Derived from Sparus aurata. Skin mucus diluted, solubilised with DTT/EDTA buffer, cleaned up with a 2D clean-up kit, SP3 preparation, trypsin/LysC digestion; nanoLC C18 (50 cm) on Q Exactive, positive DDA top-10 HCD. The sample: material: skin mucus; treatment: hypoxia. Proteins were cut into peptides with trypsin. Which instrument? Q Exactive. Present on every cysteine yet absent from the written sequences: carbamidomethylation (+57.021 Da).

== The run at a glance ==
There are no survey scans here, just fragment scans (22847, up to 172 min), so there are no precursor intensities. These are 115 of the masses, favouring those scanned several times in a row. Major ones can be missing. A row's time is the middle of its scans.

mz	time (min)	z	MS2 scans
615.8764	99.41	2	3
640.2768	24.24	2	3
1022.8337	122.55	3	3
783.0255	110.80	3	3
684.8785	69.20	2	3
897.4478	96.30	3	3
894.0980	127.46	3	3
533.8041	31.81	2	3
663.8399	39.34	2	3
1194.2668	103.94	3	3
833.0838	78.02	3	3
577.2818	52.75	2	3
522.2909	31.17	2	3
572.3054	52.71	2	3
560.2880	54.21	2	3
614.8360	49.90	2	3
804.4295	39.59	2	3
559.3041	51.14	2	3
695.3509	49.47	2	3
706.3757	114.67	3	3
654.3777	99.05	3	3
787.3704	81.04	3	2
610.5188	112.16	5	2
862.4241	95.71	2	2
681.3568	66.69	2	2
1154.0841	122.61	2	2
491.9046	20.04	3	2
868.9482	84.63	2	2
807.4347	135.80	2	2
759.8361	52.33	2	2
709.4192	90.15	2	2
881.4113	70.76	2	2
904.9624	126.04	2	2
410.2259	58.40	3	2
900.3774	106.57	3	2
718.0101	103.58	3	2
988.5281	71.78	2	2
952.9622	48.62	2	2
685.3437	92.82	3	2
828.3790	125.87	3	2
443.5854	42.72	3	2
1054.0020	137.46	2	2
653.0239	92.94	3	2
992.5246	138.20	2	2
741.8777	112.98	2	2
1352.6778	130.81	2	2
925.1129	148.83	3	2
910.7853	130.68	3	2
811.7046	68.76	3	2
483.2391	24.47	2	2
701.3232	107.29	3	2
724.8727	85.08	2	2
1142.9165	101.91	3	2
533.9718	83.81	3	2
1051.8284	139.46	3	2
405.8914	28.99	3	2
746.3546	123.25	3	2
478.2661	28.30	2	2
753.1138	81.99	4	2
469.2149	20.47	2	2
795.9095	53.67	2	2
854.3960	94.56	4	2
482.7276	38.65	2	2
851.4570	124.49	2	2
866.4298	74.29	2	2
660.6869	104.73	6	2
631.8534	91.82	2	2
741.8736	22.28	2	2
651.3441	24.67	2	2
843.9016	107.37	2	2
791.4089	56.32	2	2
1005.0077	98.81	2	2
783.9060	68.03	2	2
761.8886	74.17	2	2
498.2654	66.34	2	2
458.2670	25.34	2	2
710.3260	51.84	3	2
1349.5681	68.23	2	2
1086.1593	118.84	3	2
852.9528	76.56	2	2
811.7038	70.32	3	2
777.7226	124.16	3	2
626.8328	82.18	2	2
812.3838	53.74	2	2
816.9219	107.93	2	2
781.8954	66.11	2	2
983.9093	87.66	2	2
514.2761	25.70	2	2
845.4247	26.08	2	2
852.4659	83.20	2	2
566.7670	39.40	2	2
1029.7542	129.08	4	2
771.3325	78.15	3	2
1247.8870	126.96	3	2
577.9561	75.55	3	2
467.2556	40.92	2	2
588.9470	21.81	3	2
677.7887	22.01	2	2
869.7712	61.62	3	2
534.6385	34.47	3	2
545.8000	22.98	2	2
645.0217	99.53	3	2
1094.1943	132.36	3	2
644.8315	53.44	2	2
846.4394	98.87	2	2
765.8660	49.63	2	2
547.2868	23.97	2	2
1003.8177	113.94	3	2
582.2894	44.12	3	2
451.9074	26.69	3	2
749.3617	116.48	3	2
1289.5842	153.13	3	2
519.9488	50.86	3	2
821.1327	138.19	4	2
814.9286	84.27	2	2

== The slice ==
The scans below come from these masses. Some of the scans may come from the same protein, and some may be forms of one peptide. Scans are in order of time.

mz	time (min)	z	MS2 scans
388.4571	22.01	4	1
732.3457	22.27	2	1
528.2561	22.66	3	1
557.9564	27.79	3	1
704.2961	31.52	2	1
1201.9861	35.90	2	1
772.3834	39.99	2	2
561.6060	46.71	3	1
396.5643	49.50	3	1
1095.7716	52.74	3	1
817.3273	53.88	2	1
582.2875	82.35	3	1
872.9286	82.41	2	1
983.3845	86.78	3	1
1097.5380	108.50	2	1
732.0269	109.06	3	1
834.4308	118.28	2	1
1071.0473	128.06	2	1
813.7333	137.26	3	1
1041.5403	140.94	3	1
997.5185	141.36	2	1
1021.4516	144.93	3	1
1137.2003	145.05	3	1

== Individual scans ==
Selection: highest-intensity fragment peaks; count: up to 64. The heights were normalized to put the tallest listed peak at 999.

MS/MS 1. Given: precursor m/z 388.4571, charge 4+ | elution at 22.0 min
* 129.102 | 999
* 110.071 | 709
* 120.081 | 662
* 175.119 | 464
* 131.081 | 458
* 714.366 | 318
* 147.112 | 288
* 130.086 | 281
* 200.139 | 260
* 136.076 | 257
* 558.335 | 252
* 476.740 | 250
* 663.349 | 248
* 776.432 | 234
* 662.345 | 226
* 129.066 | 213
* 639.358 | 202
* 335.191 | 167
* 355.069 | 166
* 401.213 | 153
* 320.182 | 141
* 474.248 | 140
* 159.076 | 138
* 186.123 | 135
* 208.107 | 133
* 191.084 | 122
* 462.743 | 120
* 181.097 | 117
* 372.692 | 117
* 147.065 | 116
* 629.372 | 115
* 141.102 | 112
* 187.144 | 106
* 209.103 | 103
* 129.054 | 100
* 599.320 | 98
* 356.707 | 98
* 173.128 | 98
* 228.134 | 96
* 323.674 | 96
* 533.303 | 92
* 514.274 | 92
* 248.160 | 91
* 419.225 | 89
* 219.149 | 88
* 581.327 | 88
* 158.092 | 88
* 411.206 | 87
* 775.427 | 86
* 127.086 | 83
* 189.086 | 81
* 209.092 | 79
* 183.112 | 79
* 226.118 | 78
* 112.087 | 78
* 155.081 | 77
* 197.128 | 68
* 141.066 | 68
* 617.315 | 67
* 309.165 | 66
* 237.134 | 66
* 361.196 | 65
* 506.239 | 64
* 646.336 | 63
Annotated peaks: y1-H2O at 129.10, H immonium at 110.07, F immonium at 120.08, y1 at 147.11, y1-NH3 at 130.09, b9-H2O++ at 476.74, y12++ at 663.35, y3 at 335.19, b2-H2O at 208.11, b7-H2O++ at 372.69, y2 at 248.16, y5 at 581.33, b2-NH3 at 209.09, b2 at 226.12, R-NH3 immonium at 112.09
Peptide: QPAPPRDAHFVSTK
ID confidence: 0.90
From: Large ribosomal subunit protein eL21 (RPL21, A0A671TYS8)

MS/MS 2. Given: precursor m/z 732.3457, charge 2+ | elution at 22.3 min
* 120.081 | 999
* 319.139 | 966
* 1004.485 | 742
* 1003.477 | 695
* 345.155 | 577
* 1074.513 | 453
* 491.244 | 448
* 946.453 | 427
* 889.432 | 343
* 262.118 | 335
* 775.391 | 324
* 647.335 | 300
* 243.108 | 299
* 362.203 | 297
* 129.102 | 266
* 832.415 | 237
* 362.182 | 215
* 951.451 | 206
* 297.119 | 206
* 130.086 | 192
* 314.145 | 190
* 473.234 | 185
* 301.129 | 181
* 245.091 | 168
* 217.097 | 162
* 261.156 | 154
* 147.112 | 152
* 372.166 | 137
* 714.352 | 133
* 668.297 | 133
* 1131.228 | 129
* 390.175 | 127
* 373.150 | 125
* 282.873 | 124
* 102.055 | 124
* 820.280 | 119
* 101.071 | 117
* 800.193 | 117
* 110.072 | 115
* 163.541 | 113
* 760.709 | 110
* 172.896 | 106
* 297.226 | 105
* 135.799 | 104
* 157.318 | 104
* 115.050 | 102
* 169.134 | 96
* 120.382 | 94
Annotated peaks: F immonium at 120.08, b3 at 319.14, y13 13C at 1004.49, y13 at 1003.48, y14 at 1074.51, y5 at 491.24, y12 at 946.45, y11 at 889.43, b2 at 262.12, y9 at 775.39, y7 at 647.34, int(NGA) at 243.11, y4 at 362.20, y1-H2O at 129.10, y10 at 832.42, a4 at 362.18, y1-NH3 at 130.09, int(NGAA) at 314.15, y5-H2O at 473.23, b3-H2O at 301.13, b2-NH3 at 245.09, y3 at 261.16, y1 at 147.11, b4-H2O at 372.17, b4 at 390.18, b4-NH3 at 373.15, E immonium at 102.06, int(GG) at 115.05
Peptide: FNGAAGGGGGAGVETGGK
ID confidence: 0.99
From: Aly/REF export factor (ALYREF, A0A671YM08)

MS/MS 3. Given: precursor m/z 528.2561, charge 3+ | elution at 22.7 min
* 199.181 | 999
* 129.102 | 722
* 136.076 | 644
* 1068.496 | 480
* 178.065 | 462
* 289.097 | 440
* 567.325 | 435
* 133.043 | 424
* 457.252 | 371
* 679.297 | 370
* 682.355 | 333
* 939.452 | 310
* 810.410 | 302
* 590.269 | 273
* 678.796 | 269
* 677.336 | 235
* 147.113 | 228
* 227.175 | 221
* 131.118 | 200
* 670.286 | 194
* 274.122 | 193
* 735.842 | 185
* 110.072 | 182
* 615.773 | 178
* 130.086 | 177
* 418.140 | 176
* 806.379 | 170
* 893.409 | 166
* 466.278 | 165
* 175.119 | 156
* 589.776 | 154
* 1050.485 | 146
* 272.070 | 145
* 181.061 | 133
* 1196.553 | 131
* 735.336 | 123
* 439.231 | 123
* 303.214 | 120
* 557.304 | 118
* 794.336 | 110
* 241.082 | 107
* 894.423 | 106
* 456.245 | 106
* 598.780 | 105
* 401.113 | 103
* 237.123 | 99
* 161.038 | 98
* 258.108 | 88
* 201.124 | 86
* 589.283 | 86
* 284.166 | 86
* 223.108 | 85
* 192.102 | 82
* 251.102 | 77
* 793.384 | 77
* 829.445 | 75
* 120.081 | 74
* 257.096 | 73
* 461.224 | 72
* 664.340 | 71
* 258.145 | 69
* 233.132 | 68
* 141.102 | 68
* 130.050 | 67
Annotated peaks: a2 at 199.18, y1-H2O at 129.10, Y immonium at 136.08, y8 at 1068.50, int(CQ) at 289.10, y4 at 567.33, C(cam) immonium at 133.04, y10++ 13C at 679.30, y5 at 682.36, y7 at 939.45, y6 at 810.41, y9-NH3++ at 590.27, y10++ at 678.80, y1 at 147.11, b2 at 227.18, y10-NH3++ at 670.29, int(LC) at 274.12, y11++ 13C at 735.84, y1-NH3 at 130.09, int(CQE) at 418.14, y3 at 466.28, y9-H2O++ at 589.78, y8-H2O at 1050.49, y9 at 1196.55, y11++ at 735.34, y2 at 303.21, y9++ at 598.78, int(QE) at 258.11, y4++ at 284.17, y6-NH3 at 793.38, y7-H2O++ at 461.22, y5-H2O at 664.34
Peptide: ILCQEEQDTYRK
ID confidence: 0.99
From: BRCA1/BRCA2-containing complex subunit 3 (BRCC3, A0A671VMT1)

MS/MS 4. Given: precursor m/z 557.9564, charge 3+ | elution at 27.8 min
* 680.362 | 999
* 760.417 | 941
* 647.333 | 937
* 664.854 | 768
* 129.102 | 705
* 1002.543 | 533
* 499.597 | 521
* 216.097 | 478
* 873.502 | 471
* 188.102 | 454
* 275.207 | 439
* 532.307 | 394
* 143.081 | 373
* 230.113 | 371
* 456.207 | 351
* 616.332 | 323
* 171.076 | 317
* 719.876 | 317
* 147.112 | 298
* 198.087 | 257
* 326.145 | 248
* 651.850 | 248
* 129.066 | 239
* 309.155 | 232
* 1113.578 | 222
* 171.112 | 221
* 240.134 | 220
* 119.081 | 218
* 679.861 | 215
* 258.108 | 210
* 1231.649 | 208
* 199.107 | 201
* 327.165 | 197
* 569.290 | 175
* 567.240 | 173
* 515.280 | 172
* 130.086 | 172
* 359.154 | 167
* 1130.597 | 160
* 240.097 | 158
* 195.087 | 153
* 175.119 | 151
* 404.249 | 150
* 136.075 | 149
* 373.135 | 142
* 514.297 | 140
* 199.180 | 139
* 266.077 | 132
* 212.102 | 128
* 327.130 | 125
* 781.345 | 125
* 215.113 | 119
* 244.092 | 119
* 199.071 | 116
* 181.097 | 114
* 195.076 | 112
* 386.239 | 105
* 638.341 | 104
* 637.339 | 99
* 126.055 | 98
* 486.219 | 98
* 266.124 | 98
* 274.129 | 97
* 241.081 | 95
Annotated peaks: y6 at 760.42, y5 at 647.33, y11++ at 664.85, y1-H2O at 129.10, y8 at 1002.54, b2 at 216.10, y7 at 873.50, a2 at 188.10, y2 at 275.21, y4 at 532.31, int(TQ) at 230.11, int(PTQE) at 456.21, y10++ at 616.33, y12-H2O++ at 719.88, y1 at 147.11, b2-H2O at 198.09, b3-H2O at 326.15, int(TQP-H2O) at 309.16, y9-NH3 at 1113.58, int(PT-CO) at 171.11, int(QE) at 258.11, y10 at 1231.65, int(PT) at 199.11, int(TQP) at 327.17, int(PTQEI) at 569.29, y4-NH3 at 515.28, y1-NH3 at 130.09, int(TQE) at 359.15, y9 at 1130.60, int(QE-H2O) at 240.10, y3 at 404.25, int(DQE) at 373.14, y4-H2O at 514.30, int(TQ-H2O) at 212.10, b3-NH3 at 327.13, b7-H2O at 781.35, int(DQ) at 244.09, b2-NH3 at 199.07, int(PT-H2O) at 181.10, y3-H2O at 386.24, int(IDQE) at 486.22
Peptide: NTQPTQEIIDQEKK
ID confidence: 0.99
From: Thymosin beta (tmsb1, A0A671W855)

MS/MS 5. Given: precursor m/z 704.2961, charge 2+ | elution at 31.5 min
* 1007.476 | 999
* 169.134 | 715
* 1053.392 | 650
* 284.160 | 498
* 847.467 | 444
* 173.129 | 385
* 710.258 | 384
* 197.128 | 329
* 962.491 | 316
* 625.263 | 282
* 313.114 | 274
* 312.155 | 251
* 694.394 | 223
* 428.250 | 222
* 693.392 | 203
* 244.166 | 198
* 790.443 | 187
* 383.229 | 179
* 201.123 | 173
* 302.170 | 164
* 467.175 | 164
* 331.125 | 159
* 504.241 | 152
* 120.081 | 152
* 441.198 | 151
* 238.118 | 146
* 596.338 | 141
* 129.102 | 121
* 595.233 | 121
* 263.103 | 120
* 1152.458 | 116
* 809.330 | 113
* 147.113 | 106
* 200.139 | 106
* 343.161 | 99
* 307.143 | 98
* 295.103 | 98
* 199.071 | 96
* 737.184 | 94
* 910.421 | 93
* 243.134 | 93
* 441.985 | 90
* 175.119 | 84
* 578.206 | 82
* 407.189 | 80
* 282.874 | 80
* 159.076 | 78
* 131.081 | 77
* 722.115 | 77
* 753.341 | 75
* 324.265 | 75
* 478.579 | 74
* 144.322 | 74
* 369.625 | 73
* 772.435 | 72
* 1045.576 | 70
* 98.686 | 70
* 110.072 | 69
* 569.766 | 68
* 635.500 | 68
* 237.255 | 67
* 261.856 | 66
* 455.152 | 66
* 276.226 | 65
Annotated peaks: y8 at 1053.39, y5 at 710.26, y10++ at 625.26, int(PVD) at 312.16, y3 at 467.18, int(PVDE) at 441.20, b3-H2O at 238.12, y1-H2O at 129.10, y4 at 595.23, y9 at 1152.46, y6 at 809.33, y1 at 147.11, int(VDQ) at 343.16, y2 at 307.14, y4-NH3 at 578.21, b2 at 159.08, a2 at 131.08
Peptide: GTPVDEVDQCCK
ID confidence: 0.99
From: Phospholipase A2 (LOC115582201, A0A671U4Y5)
Probably mixed in: ESNLDGPPPAPSPK/2 at m/z 703.35, with y2 at 244.17, b3 at 331.13, y4 at 428.25, y6 at 596.34, y7 at 693.39, y8 at 790.44, y9 at 847.47, y10 at 962.49

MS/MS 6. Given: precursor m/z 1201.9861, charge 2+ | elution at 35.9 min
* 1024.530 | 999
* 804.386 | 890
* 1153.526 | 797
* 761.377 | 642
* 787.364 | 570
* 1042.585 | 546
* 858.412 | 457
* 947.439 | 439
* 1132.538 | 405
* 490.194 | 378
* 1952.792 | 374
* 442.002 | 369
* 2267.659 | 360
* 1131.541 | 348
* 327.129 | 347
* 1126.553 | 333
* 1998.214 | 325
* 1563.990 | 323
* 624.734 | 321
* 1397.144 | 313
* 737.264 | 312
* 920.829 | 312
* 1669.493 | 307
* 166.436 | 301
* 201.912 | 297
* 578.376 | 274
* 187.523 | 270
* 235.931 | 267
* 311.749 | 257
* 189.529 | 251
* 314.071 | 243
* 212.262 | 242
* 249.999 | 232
Annotated peaks: no assignments
Peptide: no confident match

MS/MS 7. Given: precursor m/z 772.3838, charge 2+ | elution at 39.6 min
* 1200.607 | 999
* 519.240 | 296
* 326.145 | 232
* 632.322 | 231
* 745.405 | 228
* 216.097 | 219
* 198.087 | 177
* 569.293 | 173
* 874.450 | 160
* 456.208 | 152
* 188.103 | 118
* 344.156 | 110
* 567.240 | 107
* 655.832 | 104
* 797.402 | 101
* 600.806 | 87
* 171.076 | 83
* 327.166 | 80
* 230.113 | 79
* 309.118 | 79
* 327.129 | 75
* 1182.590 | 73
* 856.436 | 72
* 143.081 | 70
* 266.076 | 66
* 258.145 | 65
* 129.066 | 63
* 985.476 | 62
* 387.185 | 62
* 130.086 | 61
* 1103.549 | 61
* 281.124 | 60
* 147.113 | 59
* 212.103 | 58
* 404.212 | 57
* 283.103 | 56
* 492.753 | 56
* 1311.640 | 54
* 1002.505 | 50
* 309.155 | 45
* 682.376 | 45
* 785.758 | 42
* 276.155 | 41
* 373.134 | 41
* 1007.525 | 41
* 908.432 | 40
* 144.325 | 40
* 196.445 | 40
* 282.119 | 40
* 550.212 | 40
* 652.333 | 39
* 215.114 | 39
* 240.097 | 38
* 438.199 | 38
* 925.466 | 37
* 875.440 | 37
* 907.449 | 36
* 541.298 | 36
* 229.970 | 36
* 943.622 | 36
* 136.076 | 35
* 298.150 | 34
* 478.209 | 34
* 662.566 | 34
Against scan 4, the neutral mass is about 128.09 Da lighter. The peaks in common include that scan's b2 and y1. Shifted by that mass: scan 4's y3 to 276.16 (y2 here), y4 to 404.21 (y3 here), y5 to 519.24 (y4 here), y6 to 632.32 (y5 here), y7 to 745.41 (y6 here).
Annotated peaks: y10 at 1200.61, y4 at 519.24, b3-H2O at 326.15, y5 at 632.32, y6 at 745.41, b2 at 216.10, b2-H2O at 198.09, int(PTQEI) at 569.29, y7 at 874.45, int(PTQE) at 456.21, a2 at 188.10, b3 at 344.16, y11-H2O++ at 655.83, y10++ at 600.81, int(TQP) at 327.17, int(TQ) at 230.11, b3-NH3 at 327.13, y10-H2O at 1182.59, y7-H2O at 856.44, y2-H2O at 258.15, y8-NH3 at 985.48, y3-NH3 at 387.19, y1-NH3 at 130.09, y9 at 1103.55, y1 at 147.11, int(TQ-H2O) at 212.10, y3 at 404.21, y8-H2O++ at 492.75, y11-NH3 at 1311.64, y8 at 1002.51, int(TQP-H2O) at 309.16, int(PTQEII) at 682.38, y2 at 276.16, int(DQE) at 373.13
Peptide: NTQPTQEIIDQEK
ID confidence: 0.99
From: Thymosin beta (tmsb1, A0A671W855)

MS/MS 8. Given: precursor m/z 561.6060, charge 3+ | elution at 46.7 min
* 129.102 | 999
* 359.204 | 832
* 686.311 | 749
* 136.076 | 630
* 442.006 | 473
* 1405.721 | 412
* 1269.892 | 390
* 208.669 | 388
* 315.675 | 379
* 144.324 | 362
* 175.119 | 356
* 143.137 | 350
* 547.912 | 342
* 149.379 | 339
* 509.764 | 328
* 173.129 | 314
Annotated peaks: y3 at 359.20, y6 at 686.31, Y immonium at 136.08, y1 at 175.12
Peptide: KYDLDFKSPDDPSR
ID confidence: 0.60
From: phosphopyruvate hydratase (eno1b, A0A671XLL4), if the peptide is right

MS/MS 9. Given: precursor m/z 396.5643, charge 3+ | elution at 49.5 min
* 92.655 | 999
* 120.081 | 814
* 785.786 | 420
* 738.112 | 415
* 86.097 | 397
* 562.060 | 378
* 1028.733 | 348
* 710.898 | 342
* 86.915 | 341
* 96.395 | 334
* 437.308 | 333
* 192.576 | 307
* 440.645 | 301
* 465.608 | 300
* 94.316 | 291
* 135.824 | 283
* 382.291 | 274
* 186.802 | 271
Annotated peaks: L/I immonium at 86.10, b4 at 437.31
Peptide: LLLPNEAVYR
ID confidence: 0.60
From: Olfactory marker protein b (OMP, A0A671TXB4), if the peptide is right

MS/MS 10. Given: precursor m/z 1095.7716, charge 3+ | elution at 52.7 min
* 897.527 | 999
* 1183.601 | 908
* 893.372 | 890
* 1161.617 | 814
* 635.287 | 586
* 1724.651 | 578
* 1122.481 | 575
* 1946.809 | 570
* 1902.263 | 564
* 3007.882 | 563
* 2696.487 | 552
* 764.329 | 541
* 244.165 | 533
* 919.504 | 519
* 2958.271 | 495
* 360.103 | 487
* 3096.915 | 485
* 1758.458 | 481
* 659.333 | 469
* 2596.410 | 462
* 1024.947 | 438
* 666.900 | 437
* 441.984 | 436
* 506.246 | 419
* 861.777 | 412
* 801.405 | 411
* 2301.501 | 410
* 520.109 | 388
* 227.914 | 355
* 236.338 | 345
Annotated peaks: y7 at 893.37, y5 at 635.29, y14 at 1724.65, y6 at 764.33, int(DED) at 360.10, b6 at 659.33, y4 at 506.25
Peptide: TKEQATEADEDDEVDDEDEDLEEEEETK
ID confidence: 0.60
From: Calreticulin (calr3b, A0A671YW03), if the peptide is right

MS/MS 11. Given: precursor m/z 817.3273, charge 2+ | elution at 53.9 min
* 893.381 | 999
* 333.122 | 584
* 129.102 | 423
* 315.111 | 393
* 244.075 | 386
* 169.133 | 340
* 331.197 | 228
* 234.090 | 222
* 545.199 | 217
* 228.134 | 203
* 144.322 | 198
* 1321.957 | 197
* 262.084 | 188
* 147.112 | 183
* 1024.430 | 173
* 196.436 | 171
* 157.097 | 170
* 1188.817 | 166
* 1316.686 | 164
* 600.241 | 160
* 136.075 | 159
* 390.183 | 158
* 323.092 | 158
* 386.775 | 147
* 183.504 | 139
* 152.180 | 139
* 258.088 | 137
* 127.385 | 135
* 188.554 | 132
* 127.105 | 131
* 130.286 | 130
Annotated peaks: y8 at 893.38, b3 at 333.12, y1-H2O at 129.10, b3-H2O at 315.11, b2-H2O at 244.08, a2 at 234.09, int(PCTAD) at 545.20, b2 at 262.08, y1 at 147.11, y9 at 1024.43, Y immonium at 136.08, int(PC) at 258.09
Peptide: CTAYNMPCTADMAK
ID confidence: 0.90
From: SEC24 homolog C, COPII coat complex component (sec24c, A0A671WJJ9)

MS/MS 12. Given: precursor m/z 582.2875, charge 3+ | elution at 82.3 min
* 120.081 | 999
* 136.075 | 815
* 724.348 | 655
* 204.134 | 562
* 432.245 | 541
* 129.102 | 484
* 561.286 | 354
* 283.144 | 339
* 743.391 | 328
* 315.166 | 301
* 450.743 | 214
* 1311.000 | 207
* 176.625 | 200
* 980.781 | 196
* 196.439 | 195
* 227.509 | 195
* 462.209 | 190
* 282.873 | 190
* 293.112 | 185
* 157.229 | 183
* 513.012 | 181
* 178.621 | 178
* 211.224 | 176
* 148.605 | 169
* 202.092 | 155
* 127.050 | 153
Annotated peaks: F immonium at 120.08, Y immonium at 136.08, y6 at 724.35, y2 at 204.13, y4 at 432.25, y1-H2O at 129.10, y5 at 561.29, b7 at 743.39, y3-H2O at 315.17, int(YE) at 293.11
Peptide: VKLTEDGMFYEVEGK
ID confidence: 0.90
From: Translationally-controlled tumor protein homolog (TPT1, A0A671WRH3)

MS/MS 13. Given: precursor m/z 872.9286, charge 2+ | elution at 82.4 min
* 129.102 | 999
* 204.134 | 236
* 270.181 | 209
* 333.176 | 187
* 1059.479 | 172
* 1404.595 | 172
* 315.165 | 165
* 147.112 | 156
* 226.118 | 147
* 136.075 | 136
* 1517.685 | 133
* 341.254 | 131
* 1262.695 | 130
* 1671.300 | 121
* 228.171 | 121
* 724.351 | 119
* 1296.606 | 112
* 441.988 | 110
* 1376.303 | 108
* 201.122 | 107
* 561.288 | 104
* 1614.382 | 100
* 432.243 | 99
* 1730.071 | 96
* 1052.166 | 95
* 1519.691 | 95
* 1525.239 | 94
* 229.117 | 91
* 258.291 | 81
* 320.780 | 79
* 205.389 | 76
The same neutral mass as scan 12, at another charge and at about the same time. Recurring here: that scan's y2, y4, y5 and y6.
Annotated peaks: y1-H2O at 129.10, y2 at 204.13, y3 at 333.18, y9 at 1059.48, y12 at 1404.60, y3-H2O at 315.17, y1 at 147.11, Y immonium at 136.08, y13 at 1517.69, b3 at 341.25, b2 at 228.17, y6 at 724.35, int(EV-CO) at 201.12, y5 at 561.29, y4 at 432.24, int(EV) at 229.12
Peptide: VKLTEDGMFYEVEGK
ID confidence: 0.99
From: Translationally-controlled tumor protein homolog (TPT1, A0A671WRH3)

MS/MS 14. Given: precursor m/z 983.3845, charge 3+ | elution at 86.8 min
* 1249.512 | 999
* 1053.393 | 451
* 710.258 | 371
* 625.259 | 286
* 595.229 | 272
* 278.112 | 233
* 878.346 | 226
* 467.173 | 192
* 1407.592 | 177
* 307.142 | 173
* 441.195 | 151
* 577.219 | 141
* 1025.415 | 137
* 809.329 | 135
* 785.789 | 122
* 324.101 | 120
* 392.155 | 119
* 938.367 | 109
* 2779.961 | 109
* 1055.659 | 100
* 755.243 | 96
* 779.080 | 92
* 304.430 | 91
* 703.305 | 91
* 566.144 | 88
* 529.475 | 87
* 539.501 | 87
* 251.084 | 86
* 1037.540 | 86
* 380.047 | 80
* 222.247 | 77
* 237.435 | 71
Compared with scan 5, this peptide measures about 1540.55 Da heavier. Shared peaks include scan 5's y2, y3, y4, y5, y6, y8 and y10++.
Annotated peaks: y10 at 1249.51, y8 at 1053.39, y5 at 710.26, y10++ at 625.26, y4 at 595.23, b2 at 278.11, y3 at 467.17, y12 at 1407.59, y2 at 307.14, int(PVDE) at 441.20, y4-H2O at 577.22, y6 at 809.33, int(CY) at 324.10, b3 at 392.16, y7 at 938.37, b6-NH3 at 755.24
Peptide: YNNYGCYCGFGGQGTPVDEVDQCCK
ID confidence: 0.90
From: a variant or close relative of Phospholipase A2 (LOC115582201, A0A671U4Y5)

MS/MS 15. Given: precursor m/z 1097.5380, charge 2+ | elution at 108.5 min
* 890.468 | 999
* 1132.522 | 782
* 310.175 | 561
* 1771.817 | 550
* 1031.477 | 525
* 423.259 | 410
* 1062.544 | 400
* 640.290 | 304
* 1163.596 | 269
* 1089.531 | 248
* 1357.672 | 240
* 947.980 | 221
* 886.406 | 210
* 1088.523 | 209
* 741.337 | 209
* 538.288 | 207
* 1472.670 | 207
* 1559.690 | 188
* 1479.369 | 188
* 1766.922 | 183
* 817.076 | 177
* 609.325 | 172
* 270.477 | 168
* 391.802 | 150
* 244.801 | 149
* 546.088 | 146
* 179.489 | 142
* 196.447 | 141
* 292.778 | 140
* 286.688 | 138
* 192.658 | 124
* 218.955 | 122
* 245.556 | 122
Annotated peaks: y15++ at 890.47, b10 at 1132.52, y2 at 310.18, b16 at 1771.82, b9 at 1031.48, y3 at 423.26, y9 at 1062.54, int(PNELAD) at 640.29, y10 at 1163.60, y16++ at 947.98, b16++ at 886.41, prec-H2O++ at 1088.52, y4 at 538.29, b13 at 1472.67, y5 at 609.33
Peptide: SPDDPSRYITPNELADLYK
ID confidence: 0.99
From: phosphopyruvate hydratase (eno1b, A0A671XLL4)

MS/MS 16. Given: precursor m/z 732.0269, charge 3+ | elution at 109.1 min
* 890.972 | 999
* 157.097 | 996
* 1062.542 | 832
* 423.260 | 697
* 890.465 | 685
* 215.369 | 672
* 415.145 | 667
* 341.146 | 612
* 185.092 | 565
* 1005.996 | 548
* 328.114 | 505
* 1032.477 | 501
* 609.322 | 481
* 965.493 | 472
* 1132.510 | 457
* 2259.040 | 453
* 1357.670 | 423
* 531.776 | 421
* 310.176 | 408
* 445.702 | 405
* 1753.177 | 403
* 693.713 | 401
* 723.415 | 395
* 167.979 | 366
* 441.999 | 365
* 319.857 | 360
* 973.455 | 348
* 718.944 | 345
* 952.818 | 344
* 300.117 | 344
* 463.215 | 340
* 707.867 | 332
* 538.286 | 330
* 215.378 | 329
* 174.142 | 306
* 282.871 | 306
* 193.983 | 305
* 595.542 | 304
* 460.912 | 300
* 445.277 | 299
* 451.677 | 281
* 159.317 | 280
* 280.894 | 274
The same neutral mass as scan 15, in a different charge state. Shared peaks include scan 15's y2, y3, y4, y5, y9 and y15++.
Annotated peaks: y15++ 13C at 890.97, a2 at 157.10, y9 at 1062.54, y3 at 423.26, y15++ at 890.47, b4 at 415.15, int(PNE) at 341.15, b2 at 185.09, int(PDD) at 328.11, y5 at 609.32, y8 at 965.49, y9++ at 531.78, y2 at 310.18, b3 at 300.12, int(ADLY) at 463.22, y4 at 538.29
Peptide: SPDDPSRYITPNELADLYK
ID confidence: 0.99
From: phosphopyruvate hydratase (eno1b, A0A671XLL4)

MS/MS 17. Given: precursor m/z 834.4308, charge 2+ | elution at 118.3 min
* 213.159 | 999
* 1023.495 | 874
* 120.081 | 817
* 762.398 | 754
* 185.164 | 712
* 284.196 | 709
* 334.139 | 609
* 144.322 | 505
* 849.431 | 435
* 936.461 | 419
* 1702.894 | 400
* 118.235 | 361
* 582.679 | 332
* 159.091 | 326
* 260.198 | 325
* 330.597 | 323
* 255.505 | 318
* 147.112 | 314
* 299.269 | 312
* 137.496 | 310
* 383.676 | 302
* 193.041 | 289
Annotated peaks: b2 at 213.16, y9 at 1023.50, F immonium at 120.08, y6 at 762.40, a2 at 185.16, b3 at 284.20, int(AFD) at 334.14, y7 at 849.43, y8 at 936.46, y2 at 260.20, y1 at 147.11
Peptide: VLAFDVSSSPEFELK
ID confidence: 0.99
From: Interferon regulatory factor 2 binding protein 1 (IRF2BP1, A0A671WQ58)

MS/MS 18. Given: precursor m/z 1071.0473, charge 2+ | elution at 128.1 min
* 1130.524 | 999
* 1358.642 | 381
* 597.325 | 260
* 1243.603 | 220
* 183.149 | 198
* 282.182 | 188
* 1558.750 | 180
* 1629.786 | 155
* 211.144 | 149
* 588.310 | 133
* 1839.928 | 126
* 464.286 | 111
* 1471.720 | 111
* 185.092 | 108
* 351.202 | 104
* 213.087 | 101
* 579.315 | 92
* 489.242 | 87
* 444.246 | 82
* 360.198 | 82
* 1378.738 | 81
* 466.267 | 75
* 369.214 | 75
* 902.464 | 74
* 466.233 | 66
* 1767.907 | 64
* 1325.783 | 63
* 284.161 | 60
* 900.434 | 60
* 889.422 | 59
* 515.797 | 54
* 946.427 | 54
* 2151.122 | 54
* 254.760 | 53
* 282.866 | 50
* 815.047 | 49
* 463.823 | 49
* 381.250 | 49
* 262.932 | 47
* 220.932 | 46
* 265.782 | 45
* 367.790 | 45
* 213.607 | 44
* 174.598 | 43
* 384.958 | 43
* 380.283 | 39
Annotated peaks: y10 at 1130.52, y12 at 1358.64, int(PIASID) at 597.33, y11 at 1243.60, int(PI-CO) at 183.15, int(PIA) at 282.18, y14 at 1558.75, y15 at 1629.79, int(PI) at 211.14, y5 at 588.31, y17 at 1839.93, y13 at 1471.72, b2-H2O at 185.09, y4 at 489.24, y3 at 360.20, int(PIAS) at 369.21, b3-H2O at 284.16, y7 at 889.42, int(VPIA) at 381.25
Peptide: TTVPIASIDIPSGWDVEQGR
ID confidence: 0.99
From: NAD(P)H-hydrate epimerase (NAXE, A0A671Z005)

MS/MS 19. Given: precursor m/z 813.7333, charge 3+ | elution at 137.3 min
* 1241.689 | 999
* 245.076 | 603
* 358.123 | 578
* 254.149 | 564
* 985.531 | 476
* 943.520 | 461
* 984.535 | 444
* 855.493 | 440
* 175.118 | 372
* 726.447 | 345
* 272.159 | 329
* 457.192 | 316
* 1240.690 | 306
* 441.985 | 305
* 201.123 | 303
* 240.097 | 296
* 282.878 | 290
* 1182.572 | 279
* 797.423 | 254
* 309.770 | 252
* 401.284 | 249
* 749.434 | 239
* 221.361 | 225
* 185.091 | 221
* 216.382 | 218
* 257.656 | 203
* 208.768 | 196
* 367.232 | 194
Annotated peaks: b3 at 358.12, y8 13C at 985.53, y8 at 984.54, y7 at 855.49, y1 at 175.12, y6 at 726.45, b4 at 457.19, y3 at 401.28
Peptide: [+42.0106]-ADEVEQQPTTNTVEEPLDLIR
ID confidence: 0.90
From: U6 snRNA-associated Sm-like protein LSm3 (LSM3, A0A671TFB2)

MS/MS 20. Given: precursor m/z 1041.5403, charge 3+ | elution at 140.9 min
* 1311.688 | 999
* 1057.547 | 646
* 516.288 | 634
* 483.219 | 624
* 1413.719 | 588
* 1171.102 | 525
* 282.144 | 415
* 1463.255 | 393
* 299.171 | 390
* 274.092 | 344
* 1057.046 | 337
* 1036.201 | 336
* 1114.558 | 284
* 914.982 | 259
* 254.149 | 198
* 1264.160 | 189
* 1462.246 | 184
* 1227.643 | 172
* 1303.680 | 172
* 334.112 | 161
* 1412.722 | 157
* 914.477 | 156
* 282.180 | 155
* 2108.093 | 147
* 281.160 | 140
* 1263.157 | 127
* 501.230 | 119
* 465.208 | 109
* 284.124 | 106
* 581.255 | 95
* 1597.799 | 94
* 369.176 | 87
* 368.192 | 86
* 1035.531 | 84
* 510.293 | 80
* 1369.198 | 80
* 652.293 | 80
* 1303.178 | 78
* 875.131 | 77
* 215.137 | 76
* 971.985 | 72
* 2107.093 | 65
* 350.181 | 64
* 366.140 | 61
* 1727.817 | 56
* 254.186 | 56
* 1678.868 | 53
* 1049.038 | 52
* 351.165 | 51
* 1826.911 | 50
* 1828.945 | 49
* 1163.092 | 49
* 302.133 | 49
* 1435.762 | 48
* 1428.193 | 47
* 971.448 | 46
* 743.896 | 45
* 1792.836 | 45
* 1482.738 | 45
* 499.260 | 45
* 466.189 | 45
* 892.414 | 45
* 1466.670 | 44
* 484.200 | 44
Annotated peaks: y23++ at 1311.69, y18++ 13C at 1057.55, y4 at 516.29, b5-H2O at 483.22, y20++ at 1171.10, b3-NH3 at 282.14, b3 at 299.17, y18++ at 1057.05, y19++ at 1114.56, y15++ 13C at 914.98, y26++ at 1462.25, y21++ at 1227.64, y23-NH3++ 13C at 1303.68, y25++ at 1412.72, y15++ at 914.48, int(PAI) at 282.18, b3-H2O at 281.16, y22++ at 1263.16, b5 at 501.23, int(DPA) at 284.12, b6-NH3 at 581.26, b4-NH3 at 369.18, b4-H2O at 368.19, prec-H2O+++ at 1035.53, int(PAILD) at 510.29, y24++ at 1369.20, b7-NH3 at 652.29, y23-NH3++ at 1303.18, int(LT) at 215.14, y16++ at 971.99, int(VSD) at 302.13, y4-NH3 at 499.26, b5-NH3 at 484.20
Peptide: QAVSDPAILDGLDLTEEERNVLIDNINR
ID confidence: 0.90
From: Eukaryotic translation initiation factor 2 subunit 1 (EIF2S1, A0A671U9T7)

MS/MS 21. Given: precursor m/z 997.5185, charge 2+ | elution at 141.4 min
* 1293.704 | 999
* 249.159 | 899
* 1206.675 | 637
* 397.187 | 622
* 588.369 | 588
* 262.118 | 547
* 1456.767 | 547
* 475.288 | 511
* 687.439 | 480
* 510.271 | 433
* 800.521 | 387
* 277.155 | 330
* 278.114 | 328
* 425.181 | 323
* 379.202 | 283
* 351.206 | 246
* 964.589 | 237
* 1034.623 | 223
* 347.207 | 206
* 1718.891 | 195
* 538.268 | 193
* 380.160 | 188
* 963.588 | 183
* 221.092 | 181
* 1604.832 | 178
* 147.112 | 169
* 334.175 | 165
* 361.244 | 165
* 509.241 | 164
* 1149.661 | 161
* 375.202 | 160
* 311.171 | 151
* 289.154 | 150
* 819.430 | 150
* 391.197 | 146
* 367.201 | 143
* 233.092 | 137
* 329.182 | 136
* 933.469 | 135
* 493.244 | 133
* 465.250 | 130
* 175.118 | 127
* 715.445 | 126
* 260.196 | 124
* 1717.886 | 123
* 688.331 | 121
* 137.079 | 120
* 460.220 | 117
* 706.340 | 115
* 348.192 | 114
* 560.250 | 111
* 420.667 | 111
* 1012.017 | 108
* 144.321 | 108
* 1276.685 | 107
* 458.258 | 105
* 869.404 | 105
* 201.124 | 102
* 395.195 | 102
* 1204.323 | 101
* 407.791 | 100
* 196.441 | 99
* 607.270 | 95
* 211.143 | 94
Annotated peaks: y12 at 1293.70, a2 at 249.16, y11 at 1206.68, y5 at 588.37, int(GGF) at 262.12, y13 at 1456.77, y4 at 475.29, y6 at 687.44, a5 at 510.27, y7 at 800.52, b2 at 277.16, int(YGG) at 278.11, int(YGGF) at 425.18, y9 at 1034.62, y16 13C at 1718.89, b5 at 538.27, y8 at 963.59, int(YG) at 221.09, y1 at 147.11, b3 at 334.18, y3 at 361.24, y10 at 1149.66, int(LNT-H2O) at 311.17, b4 at 391.20, int(LNT) at 329.18, y2 at 260.20, y16 at 1717.89, int(AYL) at 348.19, y12-NH3 at 1276.69, y4-NH3 at 458.26
Peptide: LYGGFYSGDAYLVLNTIK
ID confidence: 0.99
From: Gelsolin (GSN, A0A671YZN2)

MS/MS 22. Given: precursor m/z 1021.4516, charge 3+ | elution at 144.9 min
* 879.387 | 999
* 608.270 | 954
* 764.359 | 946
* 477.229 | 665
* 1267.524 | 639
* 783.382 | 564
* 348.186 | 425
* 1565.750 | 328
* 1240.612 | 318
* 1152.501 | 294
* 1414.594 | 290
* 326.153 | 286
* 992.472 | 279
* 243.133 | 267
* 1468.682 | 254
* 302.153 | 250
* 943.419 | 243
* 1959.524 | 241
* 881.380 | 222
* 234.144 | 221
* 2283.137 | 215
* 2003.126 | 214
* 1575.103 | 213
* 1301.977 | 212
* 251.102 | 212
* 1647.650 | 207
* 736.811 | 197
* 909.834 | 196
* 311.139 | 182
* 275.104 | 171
Annotated peaks: y8 at 879.39, y5 at 608.27, y7 at 764.36, y4 at 477.23, y11 at 1267.52, y3 at 348.19, y10 at 1152.50, y12 at 1414.59, y9 at 992.47, int(LE) at 243.13, b3 at 302.15, b9 at 943.42, y2 at 234.14, int(SY) at 251.10, y14-NH3 at 1647.65, int(YF) at 311.14
Peptide: GMLENPTEAINDLSYFDCIDGVMENSK
ID confidence: 0.90
From: Talin 1 (TLN1, A0A671YKN7)

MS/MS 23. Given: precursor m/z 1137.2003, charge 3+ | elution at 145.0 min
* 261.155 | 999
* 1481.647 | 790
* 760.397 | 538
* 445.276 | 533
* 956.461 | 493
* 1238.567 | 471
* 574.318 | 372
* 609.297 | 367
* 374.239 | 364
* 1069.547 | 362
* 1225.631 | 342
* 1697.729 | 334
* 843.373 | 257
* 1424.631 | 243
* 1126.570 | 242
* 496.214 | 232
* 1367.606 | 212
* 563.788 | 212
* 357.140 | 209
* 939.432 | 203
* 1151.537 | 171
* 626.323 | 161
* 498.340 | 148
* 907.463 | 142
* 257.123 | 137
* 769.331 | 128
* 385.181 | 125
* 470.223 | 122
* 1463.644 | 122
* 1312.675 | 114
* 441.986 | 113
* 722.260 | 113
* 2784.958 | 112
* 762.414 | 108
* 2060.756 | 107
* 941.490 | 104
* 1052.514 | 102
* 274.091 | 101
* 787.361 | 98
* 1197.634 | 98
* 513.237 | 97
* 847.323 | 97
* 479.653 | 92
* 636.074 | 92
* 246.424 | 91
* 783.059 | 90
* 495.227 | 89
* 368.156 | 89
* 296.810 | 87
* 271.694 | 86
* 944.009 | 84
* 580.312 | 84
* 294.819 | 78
Annotated peaks: y3 at 261.16, y14 at 1481.65, y7 at 760.40, y5 at 445.28, b9 at 956.46, y11 at 1238.57, y6 at 574.32, b6-NH3 at 609.30, y4 at 374.24, b10 at 1069.55, b12 at 1225.63, y16 at 1697.73, b8 at 843.37, y13 at 1424.63, b11 at 1126.57, b5-NH3 at 496.21, y12 at 1367.61, b9-NH3 at 939.43, y10 at 1151.54, b6 at 626.32, y8 at 907.46, b3 at 257.12, b7-NH3 at 769.33, b4 at 385.18, y14-H2O at 1463.64, b13 at 1312.68, b10-NH3 at 1052.51, a12 at 1197.63, b5 at 513.24, b5-H2O at 495.23, b4-NH3 at 368.16
Peptide: QGAQQLCGILGVSASELSEGGESDEFWEALGGK
ID confidence: 0.99
From: Gelsolin (GSN, A0A671YZN2)

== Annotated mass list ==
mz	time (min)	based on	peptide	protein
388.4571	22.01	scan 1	QPAPPRDAHFVSTK	RPL21
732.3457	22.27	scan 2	FNGAAGGGGGAGVETGGK	ALYREF
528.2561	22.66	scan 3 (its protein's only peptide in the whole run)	ILCQEEQDTYRK	BRCC3 (rests on one peptide)
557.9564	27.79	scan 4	NTQPTQEIIDQEKK	tmsb1
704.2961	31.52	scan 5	GTPVDEVDQCCK	Phospholipase A2 (A0A671U4Y5)
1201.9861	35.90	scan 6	not assigned	-
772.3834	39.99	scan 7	NTQPTQEIIDQEK	tmsb1
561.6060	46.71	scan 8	KYDLDFKSPDDPSR (uncertain)	eno1b, if the peptide is right
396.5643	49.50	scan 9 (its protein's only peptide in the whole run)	LLLPNEAVYR (uncertain)	OMP, if the peptide is right (rests on one peptide)
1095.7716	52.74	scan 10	TKEQATEADEDDEVDDEDEDLEEEEETK (uncertain)	calr3b, if the peptide is right
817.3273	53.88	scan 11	CTAYNMPCTADMAK	sec24c
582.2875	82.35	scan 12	VKLTEDGMFYEVEGK	TPT1
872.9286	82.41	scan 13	VKLTEDGMFYEVEGK	TPT1
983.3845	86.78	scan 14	YNNYGCYCGFGGQGTPVDEVDQCCK	a variant or close relative of Phospholipase A2 (A0A671U4Y5)
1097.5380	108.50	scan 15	SPDDPSRYITPNELADLYK	eno1b
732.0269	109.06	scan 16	SPDDPSRYITPNELADLYK	eno1b
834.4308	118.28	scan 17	VLAFDVSSSPEFELK	IRF2BP1
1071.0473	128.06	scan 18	TTVPIASIDIPSGWDVEQGR	NAXE
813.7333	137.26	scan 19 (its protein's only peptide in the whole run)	[+42.0106]-ADEVEQQPTTNTVEEPLDLIR	LSM3 (rests on one peptide)
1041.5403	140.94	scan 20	QAVSDPAILDGLDLTEEERNVLIDNINR	EIF2S1
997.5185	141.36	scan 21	LYGGFYSGDAYLVLNTIK	GSN
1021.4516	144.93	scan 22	GMLENPTEAINDLSYFDCIDGVMENSK	TLN1
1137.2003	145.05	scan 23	QGAQQLCGILGVSASELSEGGESDEFWEALGGK	GSN

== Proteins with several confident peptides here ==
- Scans 4 and 7: 2 peptides of Thymosin beta (tmsb1, A0A671W855). These scans cover residues 35-48 of its 55 residues.
- Scans 5 and 14: 2 peptides of Phospholipase A2 (LOC115582201, A0A671U4Y5) or of its close relatives.
- Scans 21 and 23: 2 peptides of Gelsolin (GSN, A0A671YZN2). These scans cover residues 74-91 and 605-637 of its 770 residues.